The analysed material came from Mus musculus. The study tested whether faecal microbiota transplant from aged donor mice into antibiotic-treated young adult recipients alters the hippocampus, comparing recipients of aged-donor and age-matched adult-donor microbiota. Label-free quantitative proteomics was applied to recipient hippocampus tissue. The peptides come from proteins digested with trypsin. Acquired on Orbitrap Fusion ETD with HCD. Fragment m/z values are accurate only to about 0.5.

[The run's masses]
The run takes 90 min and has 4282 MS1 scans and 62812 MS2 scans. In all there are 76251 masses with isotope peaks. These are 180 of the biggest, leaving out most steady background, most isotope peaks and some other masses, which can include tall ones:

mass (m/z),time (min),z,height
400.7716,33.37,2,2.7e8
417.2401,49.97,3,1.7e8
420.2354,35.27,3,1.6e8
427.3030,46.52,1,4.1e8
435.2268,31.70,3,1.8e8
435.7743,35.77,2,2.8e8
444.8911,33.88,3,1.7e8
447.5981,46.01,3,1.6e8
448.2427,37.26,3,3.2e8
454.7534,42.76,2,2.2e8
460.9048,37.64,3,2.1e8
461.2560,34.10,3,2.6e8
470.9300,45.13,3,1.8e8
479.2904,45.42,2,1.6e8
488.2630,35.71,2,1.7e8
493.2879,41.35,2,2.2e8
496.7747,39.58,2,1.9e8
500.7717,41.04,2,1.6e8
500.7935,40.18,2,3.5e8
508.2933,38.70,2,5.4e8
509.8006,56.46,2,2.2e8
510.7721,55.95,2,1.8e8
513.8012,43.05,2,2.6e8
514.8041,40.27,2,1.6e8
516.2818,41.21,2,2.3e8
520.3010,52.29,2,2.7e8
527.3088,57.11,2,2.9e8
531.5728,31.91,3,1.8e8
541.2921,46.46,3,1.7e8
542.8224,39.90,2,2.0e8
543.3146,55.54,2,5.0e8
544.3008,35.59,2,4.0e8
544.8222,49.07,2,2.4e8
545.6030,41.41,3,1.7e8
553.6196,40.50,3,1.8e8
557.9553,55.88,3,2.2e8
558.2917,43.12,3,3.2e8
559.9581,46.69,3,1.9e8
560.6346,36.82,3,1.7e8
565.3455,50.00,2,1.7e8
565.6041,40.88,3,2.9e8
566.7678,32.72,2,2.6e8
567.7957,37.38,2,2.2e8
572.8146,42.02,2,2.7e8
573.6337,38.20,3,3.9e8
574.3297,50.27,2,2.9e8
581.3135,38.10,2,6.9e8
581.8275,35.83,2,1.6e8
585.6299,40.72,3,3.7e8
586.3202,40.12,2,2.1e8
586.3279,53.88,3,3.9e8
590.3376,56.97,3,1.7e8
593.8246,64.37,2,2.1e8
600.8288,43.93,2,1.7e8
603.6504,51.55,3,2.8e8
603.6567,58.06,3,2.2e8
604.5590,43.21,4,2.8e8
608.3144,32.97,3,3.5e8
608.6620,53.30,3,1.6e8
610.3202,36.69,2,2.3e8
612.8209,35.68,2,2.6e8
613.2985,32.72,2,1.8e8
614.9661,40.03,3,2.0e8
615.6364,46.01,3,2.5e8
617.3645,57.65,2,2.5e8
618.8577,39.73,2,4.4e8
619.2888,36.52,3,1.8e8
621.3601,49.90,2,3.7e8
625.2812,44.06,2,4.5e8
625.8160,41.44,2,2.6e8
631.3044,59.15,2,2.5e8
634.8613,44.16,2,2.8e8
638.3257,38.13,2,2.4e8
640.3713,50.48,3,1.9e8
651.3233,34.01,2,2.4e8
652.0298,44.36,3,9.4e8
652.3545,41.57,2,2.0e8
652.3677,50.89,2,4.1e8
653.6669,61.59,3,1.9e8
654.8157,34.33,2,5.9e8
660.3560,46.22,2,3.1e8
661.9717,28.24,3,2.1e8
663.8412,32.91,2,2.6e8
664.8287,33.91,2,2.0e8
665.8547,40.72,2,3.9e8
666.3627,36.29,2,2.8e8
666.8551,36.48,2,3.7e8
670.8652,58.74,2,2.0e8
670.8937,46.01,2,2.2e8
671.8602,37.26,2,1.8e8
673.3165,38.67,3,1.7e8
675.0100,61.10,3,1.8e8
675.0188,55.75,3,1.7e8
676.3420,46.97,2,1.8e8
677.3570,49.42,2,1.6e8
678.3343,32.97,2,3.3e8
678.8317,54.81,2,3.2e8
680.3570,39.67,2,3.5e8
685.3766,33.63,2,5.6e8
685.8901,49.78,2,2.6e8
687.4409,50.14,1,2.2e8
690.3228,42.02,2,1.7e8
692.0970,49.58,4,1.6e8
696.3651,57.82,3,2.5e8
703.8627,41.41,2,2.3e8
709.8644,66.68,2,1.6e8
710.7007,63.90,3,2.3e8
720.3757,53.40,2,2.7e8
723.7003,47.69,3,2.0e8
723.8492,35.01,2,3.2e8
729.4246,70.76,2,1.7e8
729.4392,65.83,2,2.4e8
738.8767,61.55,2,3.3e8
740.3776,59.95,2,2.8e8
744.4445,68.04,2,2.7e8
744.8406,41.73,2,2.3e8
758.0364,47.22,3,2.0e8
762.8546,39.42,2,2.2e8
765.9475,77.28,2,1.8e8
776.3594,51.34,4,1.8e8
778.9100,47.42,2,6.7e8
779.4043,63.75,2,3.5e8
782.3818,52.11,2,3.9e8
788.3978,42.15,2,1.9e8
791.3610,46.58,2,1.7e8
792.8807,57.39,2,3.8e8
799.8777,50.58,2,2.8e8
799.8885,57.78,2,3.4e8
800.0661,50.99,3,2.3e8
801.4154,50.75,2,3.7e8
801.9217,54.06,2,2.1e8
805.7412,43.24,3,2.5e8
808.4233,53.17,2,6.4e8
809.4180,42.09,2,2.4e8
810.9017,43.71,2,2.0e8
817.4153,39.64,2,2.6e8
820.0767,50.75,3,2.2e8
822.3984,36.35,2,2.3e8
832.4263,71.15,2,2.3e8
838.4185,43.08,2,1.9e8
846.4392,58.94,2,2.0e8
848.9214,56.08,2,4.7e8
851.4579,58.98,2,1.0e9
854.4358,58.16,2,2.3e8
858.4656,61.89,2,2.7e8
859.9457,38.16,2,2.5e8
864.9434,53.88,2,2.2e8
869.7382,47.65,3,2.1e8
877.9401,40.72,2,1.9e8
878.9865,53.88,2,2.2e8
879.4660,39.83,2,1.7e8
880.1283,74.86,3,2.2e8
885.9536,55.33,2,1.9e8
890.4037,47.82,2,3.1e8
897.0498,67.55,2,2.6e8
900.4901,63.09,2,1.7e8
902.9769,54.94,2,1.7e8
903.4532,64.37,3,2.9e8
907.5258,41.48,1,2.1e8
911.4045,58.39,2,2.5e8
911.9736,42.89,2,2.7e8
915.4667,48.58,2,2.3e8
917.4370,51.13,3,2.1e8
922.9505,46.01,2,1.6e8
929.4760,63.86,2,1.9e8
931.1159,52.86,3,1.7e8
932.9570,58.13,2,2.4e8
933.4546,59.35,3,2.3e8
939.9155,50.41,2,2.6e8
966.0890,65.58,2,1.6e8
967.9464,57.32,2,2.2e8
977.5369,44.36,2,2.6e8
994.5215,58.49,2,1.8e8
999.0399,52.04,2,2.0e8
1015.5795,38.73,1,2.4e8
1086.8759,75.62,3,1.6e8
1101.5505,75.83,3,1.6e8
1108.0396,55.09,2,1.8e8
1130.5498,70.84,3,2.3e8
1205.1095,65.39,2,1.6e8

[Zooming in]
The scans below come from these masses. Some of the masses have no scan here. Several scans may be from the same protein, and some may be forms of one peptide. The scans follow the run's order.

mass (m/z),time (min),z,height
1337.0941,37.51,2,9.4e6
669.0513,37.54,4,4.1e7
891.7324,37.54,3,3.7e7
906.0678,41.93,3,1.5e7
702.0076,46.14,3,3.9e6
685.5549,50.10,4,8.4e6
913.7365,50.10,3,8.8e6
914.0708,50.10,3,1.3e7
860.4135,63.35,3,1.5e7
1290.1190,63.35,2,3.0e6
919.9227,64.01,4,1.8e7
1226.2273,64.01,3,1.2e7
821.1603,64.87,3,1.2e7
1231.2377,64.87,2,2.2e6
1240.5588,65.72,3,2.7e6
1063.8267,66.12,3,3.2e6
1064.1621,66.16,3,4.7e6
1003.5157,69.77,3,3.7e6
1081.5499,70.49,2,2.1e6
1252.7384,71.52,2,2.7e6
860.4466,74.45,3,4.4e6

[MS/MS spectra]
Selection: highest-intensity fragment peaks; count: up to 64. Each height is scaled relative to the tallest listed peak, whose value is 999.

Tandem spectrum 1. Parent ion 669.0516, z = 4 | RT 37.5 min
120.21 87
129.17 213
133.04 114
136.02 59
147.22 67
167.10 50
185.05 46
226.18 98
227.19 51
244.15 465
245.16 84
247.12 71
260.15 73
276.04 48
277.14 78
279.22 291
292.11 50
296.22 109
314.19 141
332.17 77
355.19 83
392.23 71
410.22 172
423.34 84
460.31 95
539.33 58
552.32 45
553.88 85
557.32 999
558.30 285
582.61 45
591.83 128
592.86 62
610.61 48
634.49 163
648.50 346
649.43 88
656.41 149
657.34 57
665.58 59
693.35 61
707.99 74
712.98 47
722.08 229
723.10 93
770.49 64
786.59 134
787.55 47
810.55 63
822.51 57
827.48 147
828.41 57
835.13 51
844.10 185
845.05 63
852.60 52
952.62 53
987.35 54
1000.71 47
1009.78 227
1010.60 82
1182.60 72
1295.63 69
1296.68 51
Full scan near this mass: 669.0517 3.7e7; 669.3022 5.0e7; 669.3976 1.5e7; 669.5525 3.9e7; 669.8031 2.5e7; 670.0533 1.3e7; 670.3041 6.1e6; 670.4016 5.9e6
Top hit: YKDSAQKDDMIFEDC(cam)GNVPSEPK
Chance of being right: 0.99
Ion assignments:
120.21 87 immonium F
129.17 213 y1-H2O
133.04 114 ?
136.02 59 ?
147.22 67 y1
167.10 50 ?
185.05 46 ?
226.18 98 y2-H2O
227.19 51 ?
244.15 465 y2
245.16 84 ?
247.12 71 ?
260.15 73 ?
276.04 48 ?
277.14 78 ?
279.22 291 y5^2
292.11 50 b2
296.22 109 ?
314.19 141 ?
332.17 77 ?
355.19 83 y3-H2O
392.23 71 ?
410.22 172 ?
423.34 84 ?
460.31 95 y4
539.33 58 y5-H2O
552.32 45 ?
553.88 85 ?
557.32 999 y5
558.30 285 y5 M+1
582.61 45 ?
591.83 128 b10^2
592.86 62 ?
610.61 48 ?
634.49 163 ?
648.50 346 b11^2
649.43 88 ?
656.41 149 y6
657.34 57 y6 M+1
665.58 59 ?
693.35 61 b6
707.99 74 ?
712.98 47 b12-H2O^2
722.08 229 b12^2
723.10 93 ?
770.49 64 y7
786.59 134 b13^2
787.55 47 ?
810.55 63 ?
822.51 57 ?
827.48 147 y8
828.41 57 y8 M+1
835.13 51 ?
844.10 185 b14^2
845.05 63 ?
852.60 52 ?
952.62 53 b16^2
987.35 54 ?
1000.71 47 ?
1009.78 227 b17^2
1010.60 82 ?
1182.60 72 b10
1295.63 69 b11
1296.68 51 b11 M+1

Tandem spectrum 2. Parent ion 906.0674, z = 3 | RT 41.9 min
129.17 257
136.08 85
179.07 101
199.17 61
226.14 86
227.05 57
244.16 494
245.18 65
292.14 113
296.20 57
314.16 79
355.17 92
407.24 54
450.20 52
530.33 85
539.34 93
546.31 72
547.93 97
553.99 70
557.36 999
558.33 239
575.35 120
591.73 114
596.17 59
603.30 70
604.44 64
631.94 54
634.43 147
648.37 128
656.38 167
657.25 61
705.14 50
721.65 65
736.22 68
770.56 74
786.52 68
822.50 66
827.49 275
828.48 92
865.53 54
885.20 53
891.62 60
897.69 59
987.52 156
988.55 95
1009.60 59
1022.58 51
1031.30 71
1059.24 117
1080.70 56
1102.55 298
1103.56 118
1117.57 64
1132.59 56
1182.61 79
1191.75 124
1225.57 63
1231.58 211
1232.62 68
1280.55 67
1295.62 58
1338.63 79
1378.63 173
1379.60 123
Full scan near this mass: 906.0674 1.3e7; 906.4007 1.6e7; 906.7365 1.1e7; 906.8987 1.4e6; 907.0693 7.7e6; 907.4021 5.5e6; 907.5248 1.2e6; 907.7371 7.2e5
Top hit: (carb)-YKDSAQKDDMIFEDC(cam)GNVPSEPK
Chance of being right: 0.50
Other candidates: YK(carb)DSAQKDDMIFEDC(cam)GNVPSEPK (0.05); something unlisted (0.45)
Positional isomers that this scan does not fully resolve.
Ion assignments for the leading candidate:
129.17 257 y1-H2O
136.08 85 immonium Y
179.07 101 a1
199.17 61 ?
226.14 86 ?
227.05 57 ?
244.16 494 y2
245.18 65 ?
292.14 113 ?
296.20 57 ?
314.16 79 ?
355.17 92 y3-H2O
407.24 54 ?
450.20 52 b3
530.33 85 ?
539.34 93 y5-H2O or b13^3
546.31 72 ?
547.93 97 b9^2
553.99 70 ?
557.36 999 y5
558.33 239 y5 M+1
575.35 120 ?
591.73 114 ?
596.17 59 ?
603.30 70 ?
604.44 64 ?
631.94 54 ?
634.43 147 ?
648.37 128 ?
656.38 167 y6
657.25 61 y6 M+1
705.14 50 ?
721.65 65 ?
736.22 68 ?
770.56 74 y7
786.52 68 ?
822.50 66 ?
827.49 275 y8
828.48 92 y8 M+1
865.53 54 b14^2
885.20 53 ?
891.62 60 ?
897.69 59 ?
987.52 156 y9
988.55 95 y9 M+1
1009.60 59 ?
1022.58 51 ?
1031.30 71 ?
1059.24 117 ?
1080.70 56 b18^2
1102.55 298 y10
1103.56 118 y10 M+1
1117.57 64 ?
1132.59 56 ?
1182.61 79 y21-H2O^2
1191.75 124 y21^2
1225.57 63 b10
1231.58 211 y11
1232.62 68 y11 M+1
1280.55 67 ?
1295.62 58 ?
1338.63 79 b11
1378.63 173 y12
1379.60 123 y12 M+1

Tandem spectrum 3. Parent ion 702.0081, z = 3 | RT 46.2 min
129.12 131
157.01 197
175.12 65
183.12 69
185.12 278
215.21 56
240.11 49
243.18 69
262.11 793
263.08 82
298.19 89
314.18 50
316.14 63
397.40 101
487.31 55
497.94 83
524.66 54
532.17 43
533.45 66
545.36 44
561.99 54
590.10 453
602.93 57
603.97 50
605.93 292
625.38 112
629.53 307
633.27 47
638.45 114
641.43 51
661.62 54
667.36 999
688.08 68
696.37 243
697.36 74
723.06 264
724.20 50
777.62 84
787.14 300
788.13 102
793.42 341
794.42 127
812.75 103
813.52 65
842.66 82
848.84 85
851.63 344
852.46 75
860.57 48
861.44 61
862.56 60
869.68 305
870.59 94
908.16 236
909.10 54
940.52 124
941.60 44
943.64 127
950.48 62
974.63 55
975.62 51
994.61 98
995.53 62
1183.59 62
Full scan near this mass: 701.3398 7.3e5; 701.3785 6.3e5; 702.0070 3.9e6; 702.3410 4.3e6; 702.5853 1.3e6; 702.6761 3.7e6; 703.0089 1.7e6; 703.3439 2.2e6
Top hit: LALEKYEEM(cam)FPAFTDSR
Chance of being right: 0.45
Other candidates: LALEKYE(cam)EMFPAFTDSR (0.10); LALE(cam)KYEEMFPAFTDSR (0.05); LALEKYEE(cam)MFPAFTDSR (0.05); something unlisted (0.35)
Positional isomers that this scan does not fully resolve.
Ion assignments for the leading candidate:
129.12 131 ?
157.01 197 ?
175.12 65 y1
183.12 69 ?
185.12 278 b2
215.21 56 ?
240.11 49 ?
243.18 69 ?
262.11 793 y2
263.08 82 ?
298.19 89 b3
314.18 50 ?
316.14 63 ?
397.40 101 y7^2
487.31 55 ?
497.94 83 ?
524.66 54 ?
532.17 43 ?
533.45 66 ?
545.36 44 ?
561.99 54 ?
590.10 453 ?
602.93 57 ?
603.97 50 ?
605.93 292 ?
625.38 112 y5
629.53 307 y10^2
633.27 47 ?
638.45 114 ?
641.43 51 ?
661.62 54 ?
667.36 999 ?
688.08 68 ?
696.37 243 y6
697.36 74 y6 M+1
723.06 264 ?
724.20 50 ?
777.62 84 ?
787.14 300 ?
788.13 102 ?
793.42 341 y7
794.42 127 y7 M+1
812.75 103 ?
813.52 65 ?
842.66 82 ?
848.84 85 ?
851.63 344 ?
852.46 75 ?
860.57 48 ?
861.44 61 ?
862.56 60 ?
869.68 305 ?
870.59 94 ?
908.16 236 ?
909.10 54 ?
940.52 124 y8
941.60 44 y8 M+1
943.64 127 ?
950.48 62 ?
974.63 55 ?
975.62 51 ?
994.61 98 ?
995.53 62 ?
1183.59 62 ?

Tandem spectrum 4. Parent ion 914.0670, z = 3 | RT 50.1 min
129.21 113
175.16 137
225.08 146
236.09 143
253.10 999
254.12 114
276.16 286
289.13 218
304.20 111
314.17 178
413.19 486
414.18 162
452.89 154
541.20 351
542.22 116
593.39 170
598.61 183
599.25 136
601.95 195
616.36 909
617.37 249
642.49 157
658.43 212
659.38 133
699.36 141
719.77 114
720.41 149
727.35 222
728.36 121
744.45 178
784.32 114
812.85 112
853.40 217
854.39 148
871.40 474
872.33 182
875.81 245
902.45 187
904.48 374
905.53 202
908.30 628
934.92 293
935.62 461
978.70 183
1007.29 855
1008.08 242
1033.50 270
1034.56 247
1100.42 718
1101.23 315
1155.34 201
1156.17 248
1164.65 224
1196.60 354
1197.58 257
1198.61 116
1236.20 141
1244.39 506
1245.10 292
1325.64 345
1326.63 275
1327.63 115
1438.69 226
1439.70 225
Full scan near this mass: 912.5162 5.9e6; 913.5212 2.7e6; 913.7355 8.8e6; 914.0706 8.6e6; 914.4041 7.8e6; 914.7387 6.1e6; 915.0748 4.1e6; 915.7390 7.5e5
Top hit: DHC(cam)QWGSPFSVIEYEC(cam)KPNETR selected as M+1
Chance of being right: 0.35
Other candidates: DHC(cam)Q(deam)WGSPFSVIEYEC(cam)KPNETR (0.05); something unlisted (0.60)
A deamidated peptide is hard to tell from a heavier isotope of the unmodified one.
Ion assignments for the leading candidate:
129.21 113 ?
175.16 137 y1
225.08 146 a2
236.09 143 ?
253.10 999 b2
254.12 114 ?
276.16 286 y2
289.13 218 ?
304.20 111 ?
314.17 178 ?
413.19 486 b3
414.18 162 b3 M+1
452.89 154 y7^2
541.20 351 b4
542.22 116 b4 M+1
593.39 170 ?
598.61 183 ?
599.25 136 ?
601.95 195 b10^2
616.36 909 y5
617.37 249 y5 M+1
642.49 157 b11-H2O^2
658.43 212 ?
659.38 133 ?
699.36 141 ?
719.77 114 y11^2
720.41 149 ?
727.35 222 b5
728.36 121 b5 M+1
744.45 178 y6
784.32 114 b6
812.85 112 y13^2
853.40 217 b7-H2O
854.39 148 ?
871.40 474 b7
872.33 182 b7 M+1
875.81 245 ?
902.45 187 ?
904.48 374 y7
905.53 202 y7 M+1
908.30 628 ?
934.92 293 y15^2
935.62 461 ?
978.70 183 y16^2
1007.29 855 y17^2
1008.08 242 ?
1033.50 270 y8
1034.56 247 ?
1100.42 718 y18^2
1101.23 315 ?
1155.34 201 ?
1156.17 248 ?
1164.65 224 ?
1196.60 354 y9
1197.58 257 y9 M+1
1198.61 116 ?
1236.20 141 ?
1244.39 506 y20^2
1245.10 292 ?
1325.64 345 y10
1326.63 275 y10 M+1
1327.63 115 ?
1438.69 226 y11
1439.70 225 y11 M+1

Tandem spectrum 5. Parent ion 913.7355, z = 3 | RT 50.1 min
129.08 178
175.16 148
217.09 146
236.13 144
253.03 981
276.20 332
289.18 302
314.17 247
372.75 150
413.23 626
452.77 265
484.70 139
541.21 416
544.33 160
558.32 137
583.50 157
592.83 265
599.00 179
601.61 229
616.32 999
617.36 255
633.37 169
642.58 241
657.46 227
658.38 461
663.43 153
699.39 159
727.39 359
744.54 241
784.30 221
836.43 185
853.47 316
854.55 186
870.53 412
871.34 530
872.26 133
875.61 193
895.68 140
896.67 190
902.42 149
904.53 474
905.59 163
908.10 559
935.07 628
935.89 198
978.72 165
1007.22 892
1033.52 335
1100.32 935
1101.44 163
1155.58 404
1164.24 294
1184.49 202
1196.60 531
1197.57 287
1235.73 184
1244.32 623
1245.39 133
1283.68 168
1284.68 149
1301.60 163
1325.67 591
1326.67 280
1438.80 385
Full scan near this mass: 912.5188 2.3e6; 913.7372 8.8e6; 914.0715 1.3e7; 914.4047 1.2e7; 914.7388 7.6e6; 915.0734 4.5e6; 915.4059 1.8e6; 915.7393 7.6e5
Top hit: DHC(cam)QWGSPFSVIEYEC(cam)KPNETR
Chance of being right: 0.99
Ion assignments:
129.08 178 ?
175.16 148 y1
217.09 146 ?
236.13 144 ?
253.03 981 b2
276.20 332 y2
289.18 302 ?
314.17 247 ?
372.75 150 y6^2
413.23 626 b3
452.77 265 y7^2
484.70 139 b8^2
541.21 416 b4
544.33 160 ?
558.32 137 b9^2
583.50 157 ?
592.83 265 ?
599.00 179 y9^2
601.61 229 ?
616.32 999 y5
617.36 255 y5 M+1
633.37 169 ?
642.58 241 ?
657.46 227 ?
658.38 461 ?
663.43 153 y10^2
699.39 159 ?
727.39 359 b5
744.54 241 y6
784.30 221 b6
836.43 185 ?
853.47 316 ?
854.55 186 ?
870.53 412 ?
871.34 530 b7
872.26 133 b7 M+1
875.61 193 y21^3
895.68 140 ?
896.67 190 ?
902.42 149 ?
904.53 474 y7
905.59 163 y7 M+1
908.10 559 prec-H2O^3
935.07 628 y15^2
935.89 198 ?
978.72 165 y16^2
1007.22 892 y17^2
1033.52 335 y8
1100.32 935 y18^2
1101.44 163 ?
1155.58 404 ?
1164.24 294 y19^2
1184.49 202 b10-H2O
1196.60 531 y9
1197.57 287 y9 M+1
1235.73 184 ?
1244.32 623 y20^2
1245.39 133 ?
1283.68 168 ?
1284.68 149 ?
1301.60 163 b11
1325.67 591 y10
1326.67 280 y10 M+1
1438.80 385 y11

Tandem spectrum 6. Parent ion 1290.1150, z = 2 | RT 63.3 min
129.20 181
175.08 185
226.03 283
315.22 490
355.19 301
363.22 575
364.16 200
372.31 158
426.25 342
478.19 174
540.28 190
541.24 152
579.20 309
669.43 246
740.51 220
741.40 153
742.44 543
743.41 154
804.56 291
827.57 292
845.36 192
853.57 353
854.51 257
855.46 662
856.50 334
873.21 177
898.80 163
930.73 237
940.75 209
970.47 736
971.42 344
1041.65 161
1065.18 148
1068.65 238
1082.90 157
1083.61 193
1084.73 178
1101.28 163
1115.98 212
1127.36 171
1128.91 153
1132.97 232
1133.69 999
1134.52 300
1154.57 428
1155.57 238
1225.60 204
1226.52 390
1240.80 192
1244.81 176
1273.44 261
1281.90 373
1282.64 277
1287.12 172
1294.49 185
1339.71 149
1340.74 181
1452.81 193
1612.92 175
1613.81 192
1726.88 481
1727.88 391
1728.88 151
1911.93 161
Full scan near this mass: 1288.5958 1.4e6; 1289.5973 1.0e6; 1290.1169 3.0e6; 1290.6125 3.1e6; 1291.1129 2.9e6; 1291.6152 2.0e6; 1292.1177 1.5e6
Top hit: KADPQEAINC(cam)LNAAIDIYTDMGR
Chance of being right: 0.99
Ion assignments:
129.20 181 ?
175.08 185 y1
226.03 283 ?
315.22 490 b3
355.19 301 ?
363.22 575 y3
364.16 200 y3 M+1
372.31 158 ?
426.25 342 ?
478.19 174 y4
540.28 190 b5
541.24 152 ?
579.20 309 y5
669.43 246 b6
740.51 220 b7
741.40 153 ?
742.44 543 y6
743.41 154 y6 M+1
804.56 291 ?
827.57 292 ?
845.36 192 ?
853.57 353 b8
854.51 257 ?
855.46 662 y7
856.50 334 y7 M+1
873.21 177 ?
898.80 163 ?
930.73 237 ?
940.75 209 ?
970.47 736 y8
971.42 344 y8 M+1
1041.65 161 ?
1065.18 148 ?
1068.65 238 ?
1082.90 157 ?
1083.61 193 y9
1084.73 178 ?
1101.28 163 ?
1115.98 212 ?
1127.36 171 ?
1128.91 153 ?
1132.97 232 ?
1133.69 999 ?
1134.52 300 ?
1154.57 428 y10
1155.57 238 y10 M+1
1225.60 204 y11
1226.52 390 y22^2
1240.80 192 ?
1244.81 176 ?
1273.44 261 ?
1281.90 373 ?
1282.64 277 ?
1287.12 172 ?
1294.49 185 ?
1339.71 149 y12
1340.74 181 ?
1452.81 193 y13
1612.92 175 y14
1613.81 192 y14 M+1
1726.88 481 y15
1727.88 391 y15 M+1
1728.88 151 ?
1911.93 161 ?

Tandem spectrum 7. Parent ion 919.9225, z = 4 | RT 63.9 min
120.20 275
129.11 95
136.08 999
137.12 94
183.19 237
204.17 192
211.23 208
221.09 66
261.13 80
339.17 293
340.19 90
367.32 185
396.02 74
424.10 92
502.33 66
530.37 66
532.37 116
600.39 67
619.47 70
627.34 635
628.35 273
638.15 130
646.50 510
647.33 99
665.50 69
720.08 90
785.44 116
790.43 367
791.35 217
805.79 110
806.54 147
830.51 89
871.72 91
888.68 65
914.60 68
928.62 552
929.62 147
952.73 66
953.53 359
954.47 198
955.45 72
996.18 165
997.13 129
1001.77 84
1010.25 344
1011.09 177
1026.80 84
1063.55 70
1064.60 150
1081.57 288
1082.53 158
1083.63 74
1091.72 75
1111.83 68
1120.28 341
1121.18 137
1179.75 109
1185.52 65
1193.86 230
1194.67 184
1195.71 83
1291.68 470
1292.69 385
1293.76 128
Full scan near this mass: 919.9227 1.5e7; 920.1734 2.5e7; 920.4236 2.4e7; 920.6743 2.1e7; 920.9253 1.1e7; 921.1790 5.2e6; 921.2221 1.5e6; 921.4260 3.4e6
Top hit: DEDKDKVGNIEYFGMGGYYGFPLQYYPYYGK
Chance of being right: 0.99
Ion assignments:
120.20 275 immonium F
129.11 95 y1-H2O
136.08 999 immonium Y
137.12 94 ?
183.19 237 ?
204.17 192 y2
211.23 208 ?
221.09 66 ?
261.13 80 ?
339.17 293 ?
340.19 90 ?
367.32 185 y3
396.02 74 y6^2
424.10 92 ?
502.33 66 ?
530.37 66 y4
532.37 116 ?
600.39 67 b16^3
619.47 70 b17^3
627.34 635 y5
628.35 273 y5 M+1
638.15 130 ?
646.50 510 y10^2
647.33 99 ?
665.50 69 ?
720.08 90 y11^2
785.44 116 ?
790.43 367 y6
791.35 217 y6 M+1
805.79 110 ?
806.54 147 ?
830.51 89 b7
871.72 91 b15^2
888.68 65 ?
914.60 68 ?
928.62 552 b17^2
929.62 147 ?
952.73 66 ?
953.53 359 y7
954.47 198 y7 M+1
955.45 72 ?
996.18 165 ?
997.13 129 ?
1001.77 84 ?
1010.25 344 b18^2
1011.09 177 ?
1026.80 84 ?
1063.55 70 y8-H2O
1064.60 150 ?
1081.57 288 y8
1082.53 158 y8 M+1
1083.63 74 ?
1091.72 75 b19^2
1111.83 68 ?
1120.28 341 b20^2
1121.18 137 ?
1179.75 109 ?
1185.52 65 ?
1193.86 230 b21^2
1194.67 184 y9
1195.71 83 y9 M+1
1291.68 470 y10
1292.69 385 y10 M+1
1293.76 128 ?

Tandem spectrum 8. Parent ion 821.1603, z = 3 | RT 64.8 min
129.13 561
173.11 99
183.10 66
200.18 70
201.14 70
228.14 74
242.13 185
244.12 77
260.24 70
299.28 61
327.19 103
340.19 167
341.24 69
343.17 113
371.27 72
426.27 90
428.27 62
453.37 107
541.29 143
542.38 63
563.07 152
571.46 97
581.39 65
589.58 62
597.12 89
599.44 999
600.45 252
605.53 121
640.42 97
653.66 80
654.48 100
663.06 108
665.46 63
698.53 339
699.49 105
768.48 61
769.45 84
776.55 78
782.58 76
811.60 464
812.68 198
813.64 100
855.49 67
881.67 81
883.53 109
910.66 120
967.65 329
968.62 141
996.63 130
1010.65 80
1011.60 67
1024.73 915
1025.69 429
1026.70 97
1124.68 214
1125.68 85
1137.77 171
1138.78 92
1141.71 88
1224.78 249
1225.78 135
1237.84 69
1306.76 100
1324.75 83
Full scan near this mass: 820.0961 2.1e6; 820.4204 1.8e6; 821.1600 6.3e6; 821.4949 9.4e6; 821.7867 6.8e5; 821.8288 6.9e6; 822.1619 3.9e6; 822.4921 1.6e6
Top hit: IKPTTLQVENISIGGVLVPLELK
Chance of being right: 0.99
Ion assignments:
129.13 561 y1-H2O
173.11 99 ?
183.10 66 ?
200.18 70 ?
201.14 70 ?
228.14 74 ?
242.13 185 b2 or y2-H2O
244.12 77 ?
260.24 70 y2
299.28 61 ?
327.19 103 ?
340.19 167 ?
341.24 69 ?
343.17 113 ?
371.27 72 y3-H2O
426.27 90 ?
428.27 62 ?
453.37 107 ?
541.29 143 b5
542.38 63 b5 M+1
563.07 152 b10^2
571.46 97 ?
581.39 65 y5-H2O
589.58 62 ?
597.12 89 ?
599.44 999 y5
600.45 252 y5 M+1
605.53 121 ?
640.42 97 ?
653.66 80 ?
654.48 100 b6
663.06 108 b12^2
665.46 63 ?
698.53 339 y6
699.49 105 y6 M+1
768.48 61 ?
769.45 84 ?
776.55 78 b15^2
782.58 76 b7
811.60 464 y7
812.68 198 y7 M+1
813.64 100 ?
855.49 67 ?
881.67 81 b8
883.53 109 ?
910.66 120 y8
967.65 329 y9
968.62 141 y9 M+1
996.63 130 ?
1010.65 80 b9
1011.60 67 ?
1024.73 915 y10
1025.69 429 y10 M+1
1026.70 97 ?
1124.68 214 b10
1125.68 85 b10 M+1
1137.77 171 y11
1138.78 92 y11 M+1
1141.71 88 ?
1224.78 249 y12
1225.78 135 y12 M+1
1237.84 69 b11
1306.76 100 b12-H2O
1324.75 83 b12

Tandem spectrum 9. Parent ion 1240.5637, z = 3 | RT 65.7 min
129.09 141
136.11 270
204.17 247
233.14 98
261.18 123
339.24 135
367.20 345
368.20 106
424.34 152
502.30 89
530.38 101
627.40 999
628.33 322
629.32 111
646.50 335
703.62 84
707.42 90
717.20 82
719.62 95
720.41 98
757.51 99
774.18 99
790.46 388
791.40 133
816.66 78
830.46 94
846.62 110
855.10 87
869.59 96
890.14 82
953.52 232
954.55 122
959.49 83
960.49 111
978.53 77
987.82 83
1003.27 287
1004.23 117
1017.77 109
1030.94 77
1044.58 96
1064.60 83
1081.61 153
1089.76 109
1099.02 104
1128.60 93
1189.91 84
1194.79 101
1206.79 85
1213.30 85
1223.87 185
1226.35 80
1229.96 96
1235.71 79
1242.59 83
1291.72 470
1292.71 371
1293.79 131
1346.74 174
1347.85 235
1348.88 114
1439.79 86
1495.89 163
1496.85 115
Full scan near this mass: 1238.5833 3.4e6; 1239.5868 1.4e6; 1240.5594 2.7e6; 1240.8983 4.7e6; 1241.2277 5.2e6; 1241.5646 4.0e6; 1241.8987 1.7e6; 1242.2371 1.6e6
Top hit: unidentified

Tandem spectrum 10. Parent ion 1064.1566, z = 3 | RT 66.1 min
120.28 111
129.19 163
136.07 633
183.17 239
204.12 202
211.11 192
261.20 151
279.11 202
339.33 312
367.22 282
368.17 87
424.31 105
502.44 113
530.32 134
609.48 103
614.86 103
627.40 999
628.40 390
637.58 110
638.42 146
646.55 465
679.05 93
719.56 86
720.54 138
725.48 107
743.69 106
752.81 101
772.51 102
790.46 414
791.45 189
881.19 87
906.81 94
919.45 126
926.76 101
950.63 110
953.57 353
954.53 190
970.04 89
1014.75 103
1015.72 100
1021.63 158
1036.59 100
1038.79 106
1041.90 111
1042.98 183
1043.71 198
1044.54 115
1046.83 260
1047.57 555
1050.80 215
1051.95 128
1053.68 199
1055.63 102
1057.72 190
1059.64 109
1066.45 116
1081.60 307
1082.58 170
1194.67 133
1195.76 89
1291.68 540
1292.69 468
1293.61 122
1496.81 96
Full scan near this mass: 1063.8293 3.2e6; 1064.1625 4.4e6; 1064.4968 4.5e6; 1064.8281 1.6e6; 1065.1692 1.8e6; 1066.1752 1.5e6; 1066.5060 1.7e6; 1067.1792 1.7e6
Against scan 7, this peptide measures about 486.21 Da lighter. Shared peaks include scan 7's y2, y3, y4, y6, y7 and y11^2.
Top hit: DKVGNIEYFGMGGYYGFPLQ(deam)YYPYYGK
Chance of being right: 0.50
Other candidates: DKVGN(deam)IEYFGMGGYYGFPLQYYPYYGK (0.10); something unlisted (0.40)
Positional isomers that this scan does not fully resolve.
Ion assignments for the leading candidate:
120.28 111 immonium F
129.19 163 y1-H2O
136.07 633 immonium Y
183.17 239 ?
204.12 202 y2
211.11 192 ?
261.20 151 ?
279.11 202 ?
339.33 312 ?
367.22 282 y3
368.17 87 y3 M+1
424.31 105 ?
502.44 113 ?
530.32 134 y4
609.48 103 b6-H2O or y5-H2O
614.86 103 ?
627.40 999 y5 or b6
628.40 390 ?
637.58 110 ?
638.42 146 ?
646.55 465 ?
679.05 93 ?
719.56 86 ?
720.54 138 y11^2
725.48 107 ?
743.69 106 ?
752.81 101 ?
772.51 102 y6-H2O
790.46 414 y6
791.45 189 y6 M+1
881.19 87 ?
906.81 94 ?
919.45 126 b8
926.76 101 ?
950.63 110 ?
953.57 353 y7
954.53 190 y7 M+1
970.04 89 ?
1014.75 103 ?
1015.72 100 ?
1021.63 158 ?
1036.59 100 ?
1038.79 106 ?
1041.90 111 ?
1042.98 183 ?
1043.71 198 ?
1044.54 115 ?
1046.83 260 ?
1047.57 555 ?
1050.80 215 ?
1051.95 128 ?
1053.68 199 ?
1055.63 102 ?
1057.72 190 ?
1059.64 109 ?
1066.45 116 b9
1081.60 307 ?
1082.58 170 y8
1194.67 133 ?
1195.76 89 ?
1291.68 540 ?
1292.69 468 y10
1293.61 122 y10 M+1
1496.81 96 y12

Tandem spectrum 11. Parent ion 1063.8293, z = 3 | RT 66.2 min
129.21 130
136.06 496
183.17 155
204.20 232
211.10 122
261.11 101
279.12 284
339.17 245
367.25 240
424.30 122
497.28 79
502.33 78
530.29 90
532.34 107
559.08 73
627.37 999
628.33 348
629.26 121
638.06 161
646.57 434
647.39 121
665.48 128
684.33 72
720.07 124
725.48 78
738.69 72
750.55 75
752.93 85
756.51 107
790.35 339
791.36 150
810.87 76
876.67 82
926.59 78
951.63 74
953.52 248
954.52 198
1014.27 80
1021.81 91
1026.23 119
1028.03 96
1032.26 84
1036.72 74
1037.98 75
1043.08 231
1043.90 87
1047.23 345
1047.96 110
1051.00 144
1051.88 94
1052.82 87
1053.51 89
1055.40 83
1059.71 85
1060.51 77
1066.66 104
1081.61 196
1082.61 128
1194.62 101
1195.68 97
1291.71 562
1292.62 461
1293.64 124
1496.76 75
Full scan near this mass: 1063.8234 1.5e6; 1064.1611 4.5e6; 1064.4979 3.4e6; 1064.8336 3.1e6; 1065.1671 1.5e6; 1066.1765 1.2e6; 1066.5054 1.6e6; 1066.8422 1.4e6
Against scan 7, this peptide measures about 487.19 Da lighter. Shared peaks include scan 7's y4, y6, y7, y8, y9, y10, y10^2 and y11^2. Shifted by that mass, divided by the ion's charge: scan 7's b20^2 to 876.67 (b16^2 here).
Top hit: DKVGNIEYFGMGGYYGFPLQYYPYYGK
Chance of being right: 0.99
Ion assignments:
129.21 130 y1-H2O
136.06 496 immonium Y
183.17 155 ?
204.20 232 y2
211.10 122 ?
261.11 101 ?
279.12 284 ?
339.17 245 ?
367.25 240 y3
424.30 122 ?
497.28 79 b5-NH3
502.33 78 ?
530.29 90 y4
532.34 107 ?
559.08 73 ?
627.37 999 y5 or b6
628.33 348 ?
629.26 121 ?
638.06 161 ?
646.57 434 y10^2
647.39 121 ?
665.48 128 ?
684.33 72 ?
720.07 124 y11^2
725.48 78 ?
738.69 72 ?
750.55 75 ?
752.93 85 ?
756.51 107 b7
790.35 339 y6
791.36 150 y6 M+1
810.87 76 ?
876.67 82 b16^2
926.59 78 ?
951.63 74 ?
953.52 248 y7
954.52 198 ?
1014.27 80 ?
1021.81 91 ?
1026.23 119 ?
1028.03 96 ?
1032.26 84 ?
1036.72 74 ?
1037.98 75 ?
1043.08 231 ?
1043.90 87 ?
1047.23 345 ?
1047.96 110 ?
1051.00 144 ?
1051.88 94 ?
1052.82 87 ?
1053.51 89 ?
1055.40 83 b19^2
1059.71 85 ?
1060.51 77 ?
1066.66 104 b9
1081.61 196 y8
1082.61 128 y8 M+1
1194.62 101 y9
1195.68 97 ?
1291.71 562 y10
1292.62 461 y10 M+1
1293.64 124 ?
1496.76 75 ?

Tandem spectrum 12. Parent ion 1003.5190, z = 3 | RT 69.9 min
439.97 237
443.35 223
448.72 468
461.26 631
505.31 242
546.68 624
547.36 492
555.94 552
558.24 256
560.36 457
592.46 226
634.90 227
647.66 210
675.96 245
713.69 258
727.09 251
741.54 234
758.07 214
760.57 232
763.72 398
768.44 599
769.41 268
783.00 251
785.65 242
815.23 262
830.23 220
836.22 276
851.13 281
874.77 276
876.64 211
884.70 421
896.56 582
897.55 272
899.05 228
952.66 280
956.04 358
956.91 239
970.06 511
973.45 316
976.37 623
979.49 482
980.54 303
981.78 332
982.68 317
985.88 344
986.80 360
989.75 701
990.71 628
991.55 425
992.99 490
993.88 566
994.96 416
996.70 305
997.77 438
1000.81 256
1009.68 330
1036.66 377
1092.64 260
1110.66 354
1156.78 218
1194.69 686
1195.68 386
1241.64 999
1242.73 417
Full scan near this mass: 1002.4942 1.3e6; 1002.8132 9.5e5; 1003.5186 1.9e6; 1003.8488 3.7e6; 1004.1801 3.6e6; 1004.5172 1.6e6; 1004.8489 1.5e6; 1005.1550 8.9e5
Top hit: SGERQPIQITMPFTDIGTFETVWQVK
Chance of being right: 0.90
Ion assignments:
439.97 237 ?
443.35 223 ?
448.72 468 ?
461.26 631 ?
505.31 242 b9^2
546.68 624 ?
547.36 492 ?
555.94 552 b10^2
558.24 256 b5
560.36 457 y4
592.46 226 ?
634.90 227 ?
647.66 210 ?
675.96 245 ?
713.69 258 ?
727.09 251 ?
741.54 234 ?
758.07 214 ?
760.57 232 y6
763.72 398 ?
768.44 599 b7
769.41 268 b7 M+1
783.00 251 ?
785.65 242 ?
815.23 262 ?
830.23 220 ?
836.22 276 y14^2
851.13 281 ?
874.77 276 ?
876.64 211 ?
884.70 421 y15^2
896.56 582 b8
897.55 272 b8 M+1
899.05 228 b16-H2O^2
952.66 280 ?
956.04 358 ?
956.91 239 ?
970.06 511 ?
973.45 316 ?
976.37 623 ?
979.49 482 ?
980.54 303 ?
981.78 332 ?
982.68 317 ?
985.88 344 ?
986.80 360 ?
989.75 701 ?
990.71 628 ?
991.55 425 ?
992.99 490 ?
993.88 566 ?
994.96 416 ?
996.70 305 ?
997.77 438 prec-H2O^3
1000.81 256 y17^2
1009.68 330 b9
1036.66 377 y8
1092.64 260 b10-H2O
1110.66 354 b10
1156.78 218 ?
1194.69 686 y10
1195.68 386 y10 M+1
1241.64 999 b11
1242.73 417 b11 M+1

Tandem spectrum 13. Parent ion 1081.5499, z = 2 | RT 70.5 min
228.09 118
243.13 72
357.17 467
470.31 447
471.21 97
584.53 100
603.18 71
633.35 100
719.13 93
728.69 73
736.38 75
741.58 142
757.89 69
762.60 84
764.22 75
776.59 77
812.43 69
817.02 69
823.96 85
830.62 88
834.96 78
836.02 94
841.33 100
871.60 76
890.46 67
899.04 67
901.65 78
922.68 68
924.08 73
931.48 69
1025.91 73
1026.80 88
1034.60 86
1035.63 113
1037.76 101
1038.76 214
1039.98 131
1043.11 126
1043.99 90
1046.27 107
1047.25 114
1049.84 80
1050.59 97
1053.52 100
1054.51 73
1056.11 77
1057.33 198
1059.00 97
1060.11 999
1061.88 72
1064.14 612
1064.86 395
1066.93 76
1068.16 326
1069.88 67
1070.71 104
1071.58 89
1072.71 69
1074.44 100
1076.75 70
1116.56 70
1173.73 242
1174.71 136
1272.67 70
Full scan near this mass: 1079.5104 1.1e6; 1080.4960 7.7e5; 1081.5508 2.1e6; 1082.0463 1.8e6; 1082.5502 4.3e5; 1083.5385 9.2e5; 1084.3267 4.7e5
Top hit: (carb)-AIEIYEQVGANTMDNPLLK
Chance of being right: 0.90
Ion assignments:
228.09 118 b2
243.13 72 y2-NH3
357.17 467 b3
470.31 447 y4 or b4
471.21 97 ?
584.53 100 y5
603.18 71 ?
633.35 100 b5
719.13 93 ?
728.69 73 ?
736.38 75 ?
741.58 142 ?
757.89 69 ?
762.60 84 ?
764.22 75 ?
776.59 77 ?
812.43 69 y7-H2O
817.02 69 ?
823.96 85 ?
830.62 88 y7
834.96 78 ?
836.02 94 ?
841.33 100 ?
871.60 76 ?
890.46 67 b7
899.04 67 ?
901.65 78 ?
922.68 68 ?
924.08 73 ?
931.48 69 y8
1025.91 73 ?
1026.80 88 ?
1034.60 86 ?
1035.63 113 ?
1037.76 101 ?
1038.76 214 ?
1039.98 131 ?
1043.11 126 ?
1043.99 90 ?
1046.27 107 ?
1047.25 114 ?
1049.84 80 ?
1050.59 97 ?
1053.52 100 ?
1054.51 73 ?
1056.11 77 ?
1057.33 198 ?
1059.00 97 ?
1060.11 999 ?
1061.88 72 ?
1064.14 612 ?
1064.86 395 ?
1066.93 76 ?
1068.16 326 ?
1069.88 67 ?
1070.71 104 ?
1071.58 89 ?
1072.71 69 ?
1074.44 100 ?
1076.75 70 ?
1116.56 70 y10
1173.73 242 y11
1174.71 136 y11 M+1
1272.67 70 y12

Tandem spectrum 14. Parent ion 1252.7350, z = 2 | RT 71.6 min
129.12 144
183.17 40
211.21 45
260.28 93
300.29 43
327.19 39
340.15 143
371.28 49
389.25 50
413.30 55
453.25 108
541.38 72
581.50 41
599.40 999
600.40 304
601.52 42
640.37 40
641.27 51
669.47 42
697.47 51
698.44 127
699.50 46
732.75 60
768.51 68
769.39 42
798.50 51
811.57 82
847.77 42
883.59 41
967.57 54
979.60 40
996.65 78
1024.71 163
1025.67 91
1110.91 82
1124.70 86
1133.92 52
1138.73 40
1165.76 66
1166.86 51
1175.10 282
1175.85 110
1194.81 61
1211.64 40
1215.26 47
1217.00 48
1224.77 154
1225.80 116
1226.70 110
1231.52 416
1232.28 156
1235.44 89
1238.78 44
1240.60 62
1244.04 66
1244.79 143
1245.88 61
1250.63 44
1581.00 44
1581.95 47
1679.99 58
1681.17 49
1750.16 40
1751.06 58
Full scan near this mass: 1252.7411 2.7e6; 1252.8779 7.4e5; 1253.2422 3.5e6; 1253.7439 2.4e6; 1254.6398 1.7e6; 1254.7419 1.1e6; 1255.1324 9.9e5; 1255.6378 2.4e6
Against scan 8, this peptide measures about 43.00 Da heavier. Recurring here: that scan's y2, y5, y6, y7, y9, y10 and y12. Moved by the same mass: that scan's b6 to 697.47.
Top hit: (carb)-IKPTTLQVENISIGGVLVPLELK
Chance of being right: 0.60
Other candidates: IK(carb)PTTLQVENISIGGVLVPLELK (0.10); something unlisted (0.30)
Positional isomers that this scan does not fully resolve.
Ion assignments for the leading candidate:
129.12 144 a1 or y1-H2O
183.17 40 ?
211.21 45 ?
260.28 93 y2
300.29 43 ?
327.19 39 ?
340.15 143 ?
371.28 49 y3-H2O
389.25 50 y3
413.30 55 ?
453.25 108 ?
541.38 72 ?
581.50 41 y5-H2O
599.40 999 y5
600.40 304 y5 M+1
601.52 42 ?
640.37 40 ?
641.27 51 ?
669.47 42 ?
697.47 51 b6
698.44 127 y6
699.50 46 y6 M+1
732.75 60 ?
768.51 68 ?
769.39 42 ?
798.50 51 ?
811.57 82 y7
847.77 42 ?
883.59 41 ?
967.57 54 y9
979.60 40 ?
996.65 78 ?
1024.71 163 y10
1025.67 91 ?
1110.91 82 y21^2
1124.70 86 ?
1133.92 52 ?
1138.73 40 ?
1165.76 66 y22-H2O^2
1166.86 51 ?
1175.10 282 y22^2
1175.85 110 ?
1194.81 61 ?
1211.64 40 ?
1215.26 47 ?
1217.00 48 ?
1224.77 154 y12
1225.80 116 y12 M+1
1226.70 110 ?
1231.52 416 ?
1232.28 156 ?
1235.44 89 ?
1238.78 44 ?
1240.60 62 ?
1244.04 66 ?
1244.79 143 ?
1245.88 61 ?
1250.63 44 ?
1581.00 44 y15
1581.95 47 y15 M+1
1679.99 58 y16
1681.17 49 y16 M+1
1750.16 40 ?
1751.06 58 ?

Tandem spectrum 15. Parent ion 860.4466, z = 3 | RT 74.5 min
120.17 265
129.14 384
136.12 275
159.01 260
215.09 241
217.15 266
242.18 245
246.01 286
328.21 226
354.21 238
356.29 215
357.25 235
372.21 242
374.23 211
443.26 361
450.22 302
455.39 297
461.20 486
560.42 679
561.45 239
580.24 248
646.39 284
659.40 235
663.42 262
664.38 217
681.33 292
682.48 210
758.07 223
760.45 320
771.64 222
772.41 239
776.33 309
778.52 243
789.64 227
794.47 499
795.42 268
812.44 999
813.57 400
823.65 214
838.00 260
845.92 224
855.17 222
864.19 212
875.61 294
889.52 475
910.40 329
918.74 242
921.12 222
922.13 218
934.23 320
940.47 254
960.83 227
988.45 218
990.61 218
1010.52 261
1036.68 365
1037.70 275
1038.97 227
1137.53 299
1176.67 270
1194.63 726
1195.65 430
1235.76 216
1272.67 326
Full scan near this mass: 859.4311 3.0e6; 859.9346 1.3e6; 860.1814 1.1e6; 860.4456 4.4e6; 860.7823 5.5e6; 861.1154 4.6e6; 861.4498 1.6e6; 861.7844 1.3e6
Compared with scan 12, the neutral mass is about 429.22 Da lighter. The peaks in common include scan 12's y4, y6, y8 and y10. Moved by the same mass: that scan's b9 to 580.24 (b5 here), b10 to 681.33 (b6 here), b11 to 812.44 (b7 here).
Top hit: QPIQITMPFTDIGTFETVWQVK
Chance of being right: 0.98
Ion assignments:
120.17 265 immonium F
129.14 384 y1-H2O
136.12 275 ?
159.01 260 immonium W
215.09 241 ?
217.15 266 ?
242.18 245 ?
246.01 286 y2
328.21 226 ?
354.21 238 ?
356.29 215 y3-H2O
357.25 235 y3-NH3
372.21 242 ?
374.23 211 y3
443.26 361 ?
450.22 302 b4-NH3
455.39 297 ?
461.20 486 ?
560.42 679 y4
561.45 239 y4 M+1
580.24 248 b5
646.39 284 ?
659.40 235 y5
663.42 262 b6-H2O
664.38 217 ?
681.33 292 b6
682.48 210 ?
758.07 223 ?
760.45 320 y6
771.64 222 ?
772.41 239 b14^2
776.33 309 ?
778.52 243 ?
789.64 227 ?
794.47 499 b7-H2O
795.42 268 ?
812.44 999 b7
813.57 400 b7 M+1
823.65 214 ?
838.00 260 ?
845.92 224 b15^2
855.17 222 ?
864.19 212 ?
875.61 294 y15-H2O^2
889.52 475 y7
910.40 329 b16^2
918.74 242 ?
921.12 222 ?
922.13 218 ?
934.23 320 ?
940.47 254 ?
960.83 227 ?
988.45 218 ?
990.61 218 ?
1010.52 261 b18^2
1036.68 365 y8
1037.70 275 y8 M+1
1038.97 227 ?
1137.53 299 y9
1176.67 270 y10-H2O
1194.63 726 y10
1195.65 430 y10 M+1
1235.76 216 ?
1272.67 326 b11

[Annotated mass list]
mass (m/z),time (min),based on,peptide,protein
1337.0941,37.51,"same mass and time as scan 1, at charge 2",YKDSAQKDDMIFEDC(cam)GNVPSEPK,Atp1b1
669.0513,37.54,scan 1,YKDSAQKDDMIFEDC(cam)GNVPSEPK,Atp1b1
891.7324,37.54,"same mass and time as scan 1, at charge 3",YKDSAQKDDMIFEDC(cam)GNVPSEPK,Atp1b1
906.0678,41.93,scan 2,(carb)-YKDSAQKDDMIFEDC(cam)GNVPSEPK (only a guess),"Atp1b1, if the peptide is right"
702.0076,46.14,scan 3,LALEKYEEM(cam)FPAFTDSR (only a guess),"Napb, if the peptide is right"
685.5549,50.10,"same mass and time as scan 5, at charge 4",DHC(cam)QWGSPFSVIEYEC(cam)KPNETR,Cnrip1
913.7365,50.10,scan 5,DHC(cam)QWGSPFSVIEYEC(cam)KPNETR,Cnrip1
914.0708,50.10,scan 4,DHC(cam)QWGSPFSVIEYEC(cam)KPNETR selected as M+1 (only a guess),"Cnrip1, if the peptide is right"
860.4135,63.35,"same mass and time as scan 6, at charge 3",KADPQEAINC(cam)LNAAIDIYTDMGR,Napb
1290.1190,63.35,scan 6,KADPQEAINC(cam)LNAAIDIYTDMGR,Napb
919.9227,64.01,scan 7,DEDKDKVGNIEYFGMGGYYGFPLQYYPYYGK,Atp1b1
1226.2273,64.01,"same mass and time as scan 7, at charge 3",DEDKDKVGNIEYFGMGGYYGFPLQYYPYYGK,Atp1b1
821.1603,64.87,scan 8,IKPTTLQVENISIGGVLVPLELK,Cnrip1
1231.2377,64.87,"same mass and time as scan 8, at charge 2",IKPTTLQVENISIGGVLVPLELK,Cnrip1
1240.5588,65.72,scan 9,unknown,-
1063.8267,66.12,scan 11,DKVGNIEYFGMGGYYGFPLQYYPYYGK,Atp1b1
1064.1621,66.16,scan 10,DKVGNIEYFGMGGYYGFPLQ(deam)YYPYYGK (uncertain),"Atp1b1, if the peptide is right"
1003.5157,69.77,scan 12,SGERQPIQITMPFTDIGTFETVWQVK,Cnrip1
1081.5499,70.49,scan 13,(carb)-AIEIYEQVGANTMDNPLLK,Napb
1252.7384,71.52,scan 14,(carb)-IKPTTLQVENISIGGVLVPLELK (uncertain),"Cnrip1, if the peptide is right"
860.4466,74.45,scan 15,QPIQITMPFTDIGTFETVWQVK,Cnrip1

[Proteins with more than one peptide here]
- Scans 1, 7 and 11: 3 peptides of Sodium/potassium-transporting ATPase subunit beta-1 (Atp1b1, P14094). These scans cover residues 112-134 and 219-249 of its 304 residues. Scans 2 and 10 may belong here too.
- Scans 5, 8, 12 and 15: 4 peptides of CB1 cannabinoid receptor-interacting protein 1 (Cnrip1, Q5M8N0). These scans cover residues 52-74, 99-124 and 132-153 of its 164 residues. Scans 4 and 14 may belong here too.
- Scans 6 and 13: 2 peptides of Beta-soluble NSF attachment protein (Napb, P28663). These scans cover residues 94-116 and 181-199 of its 298 residues. Scan 3 may belong here too.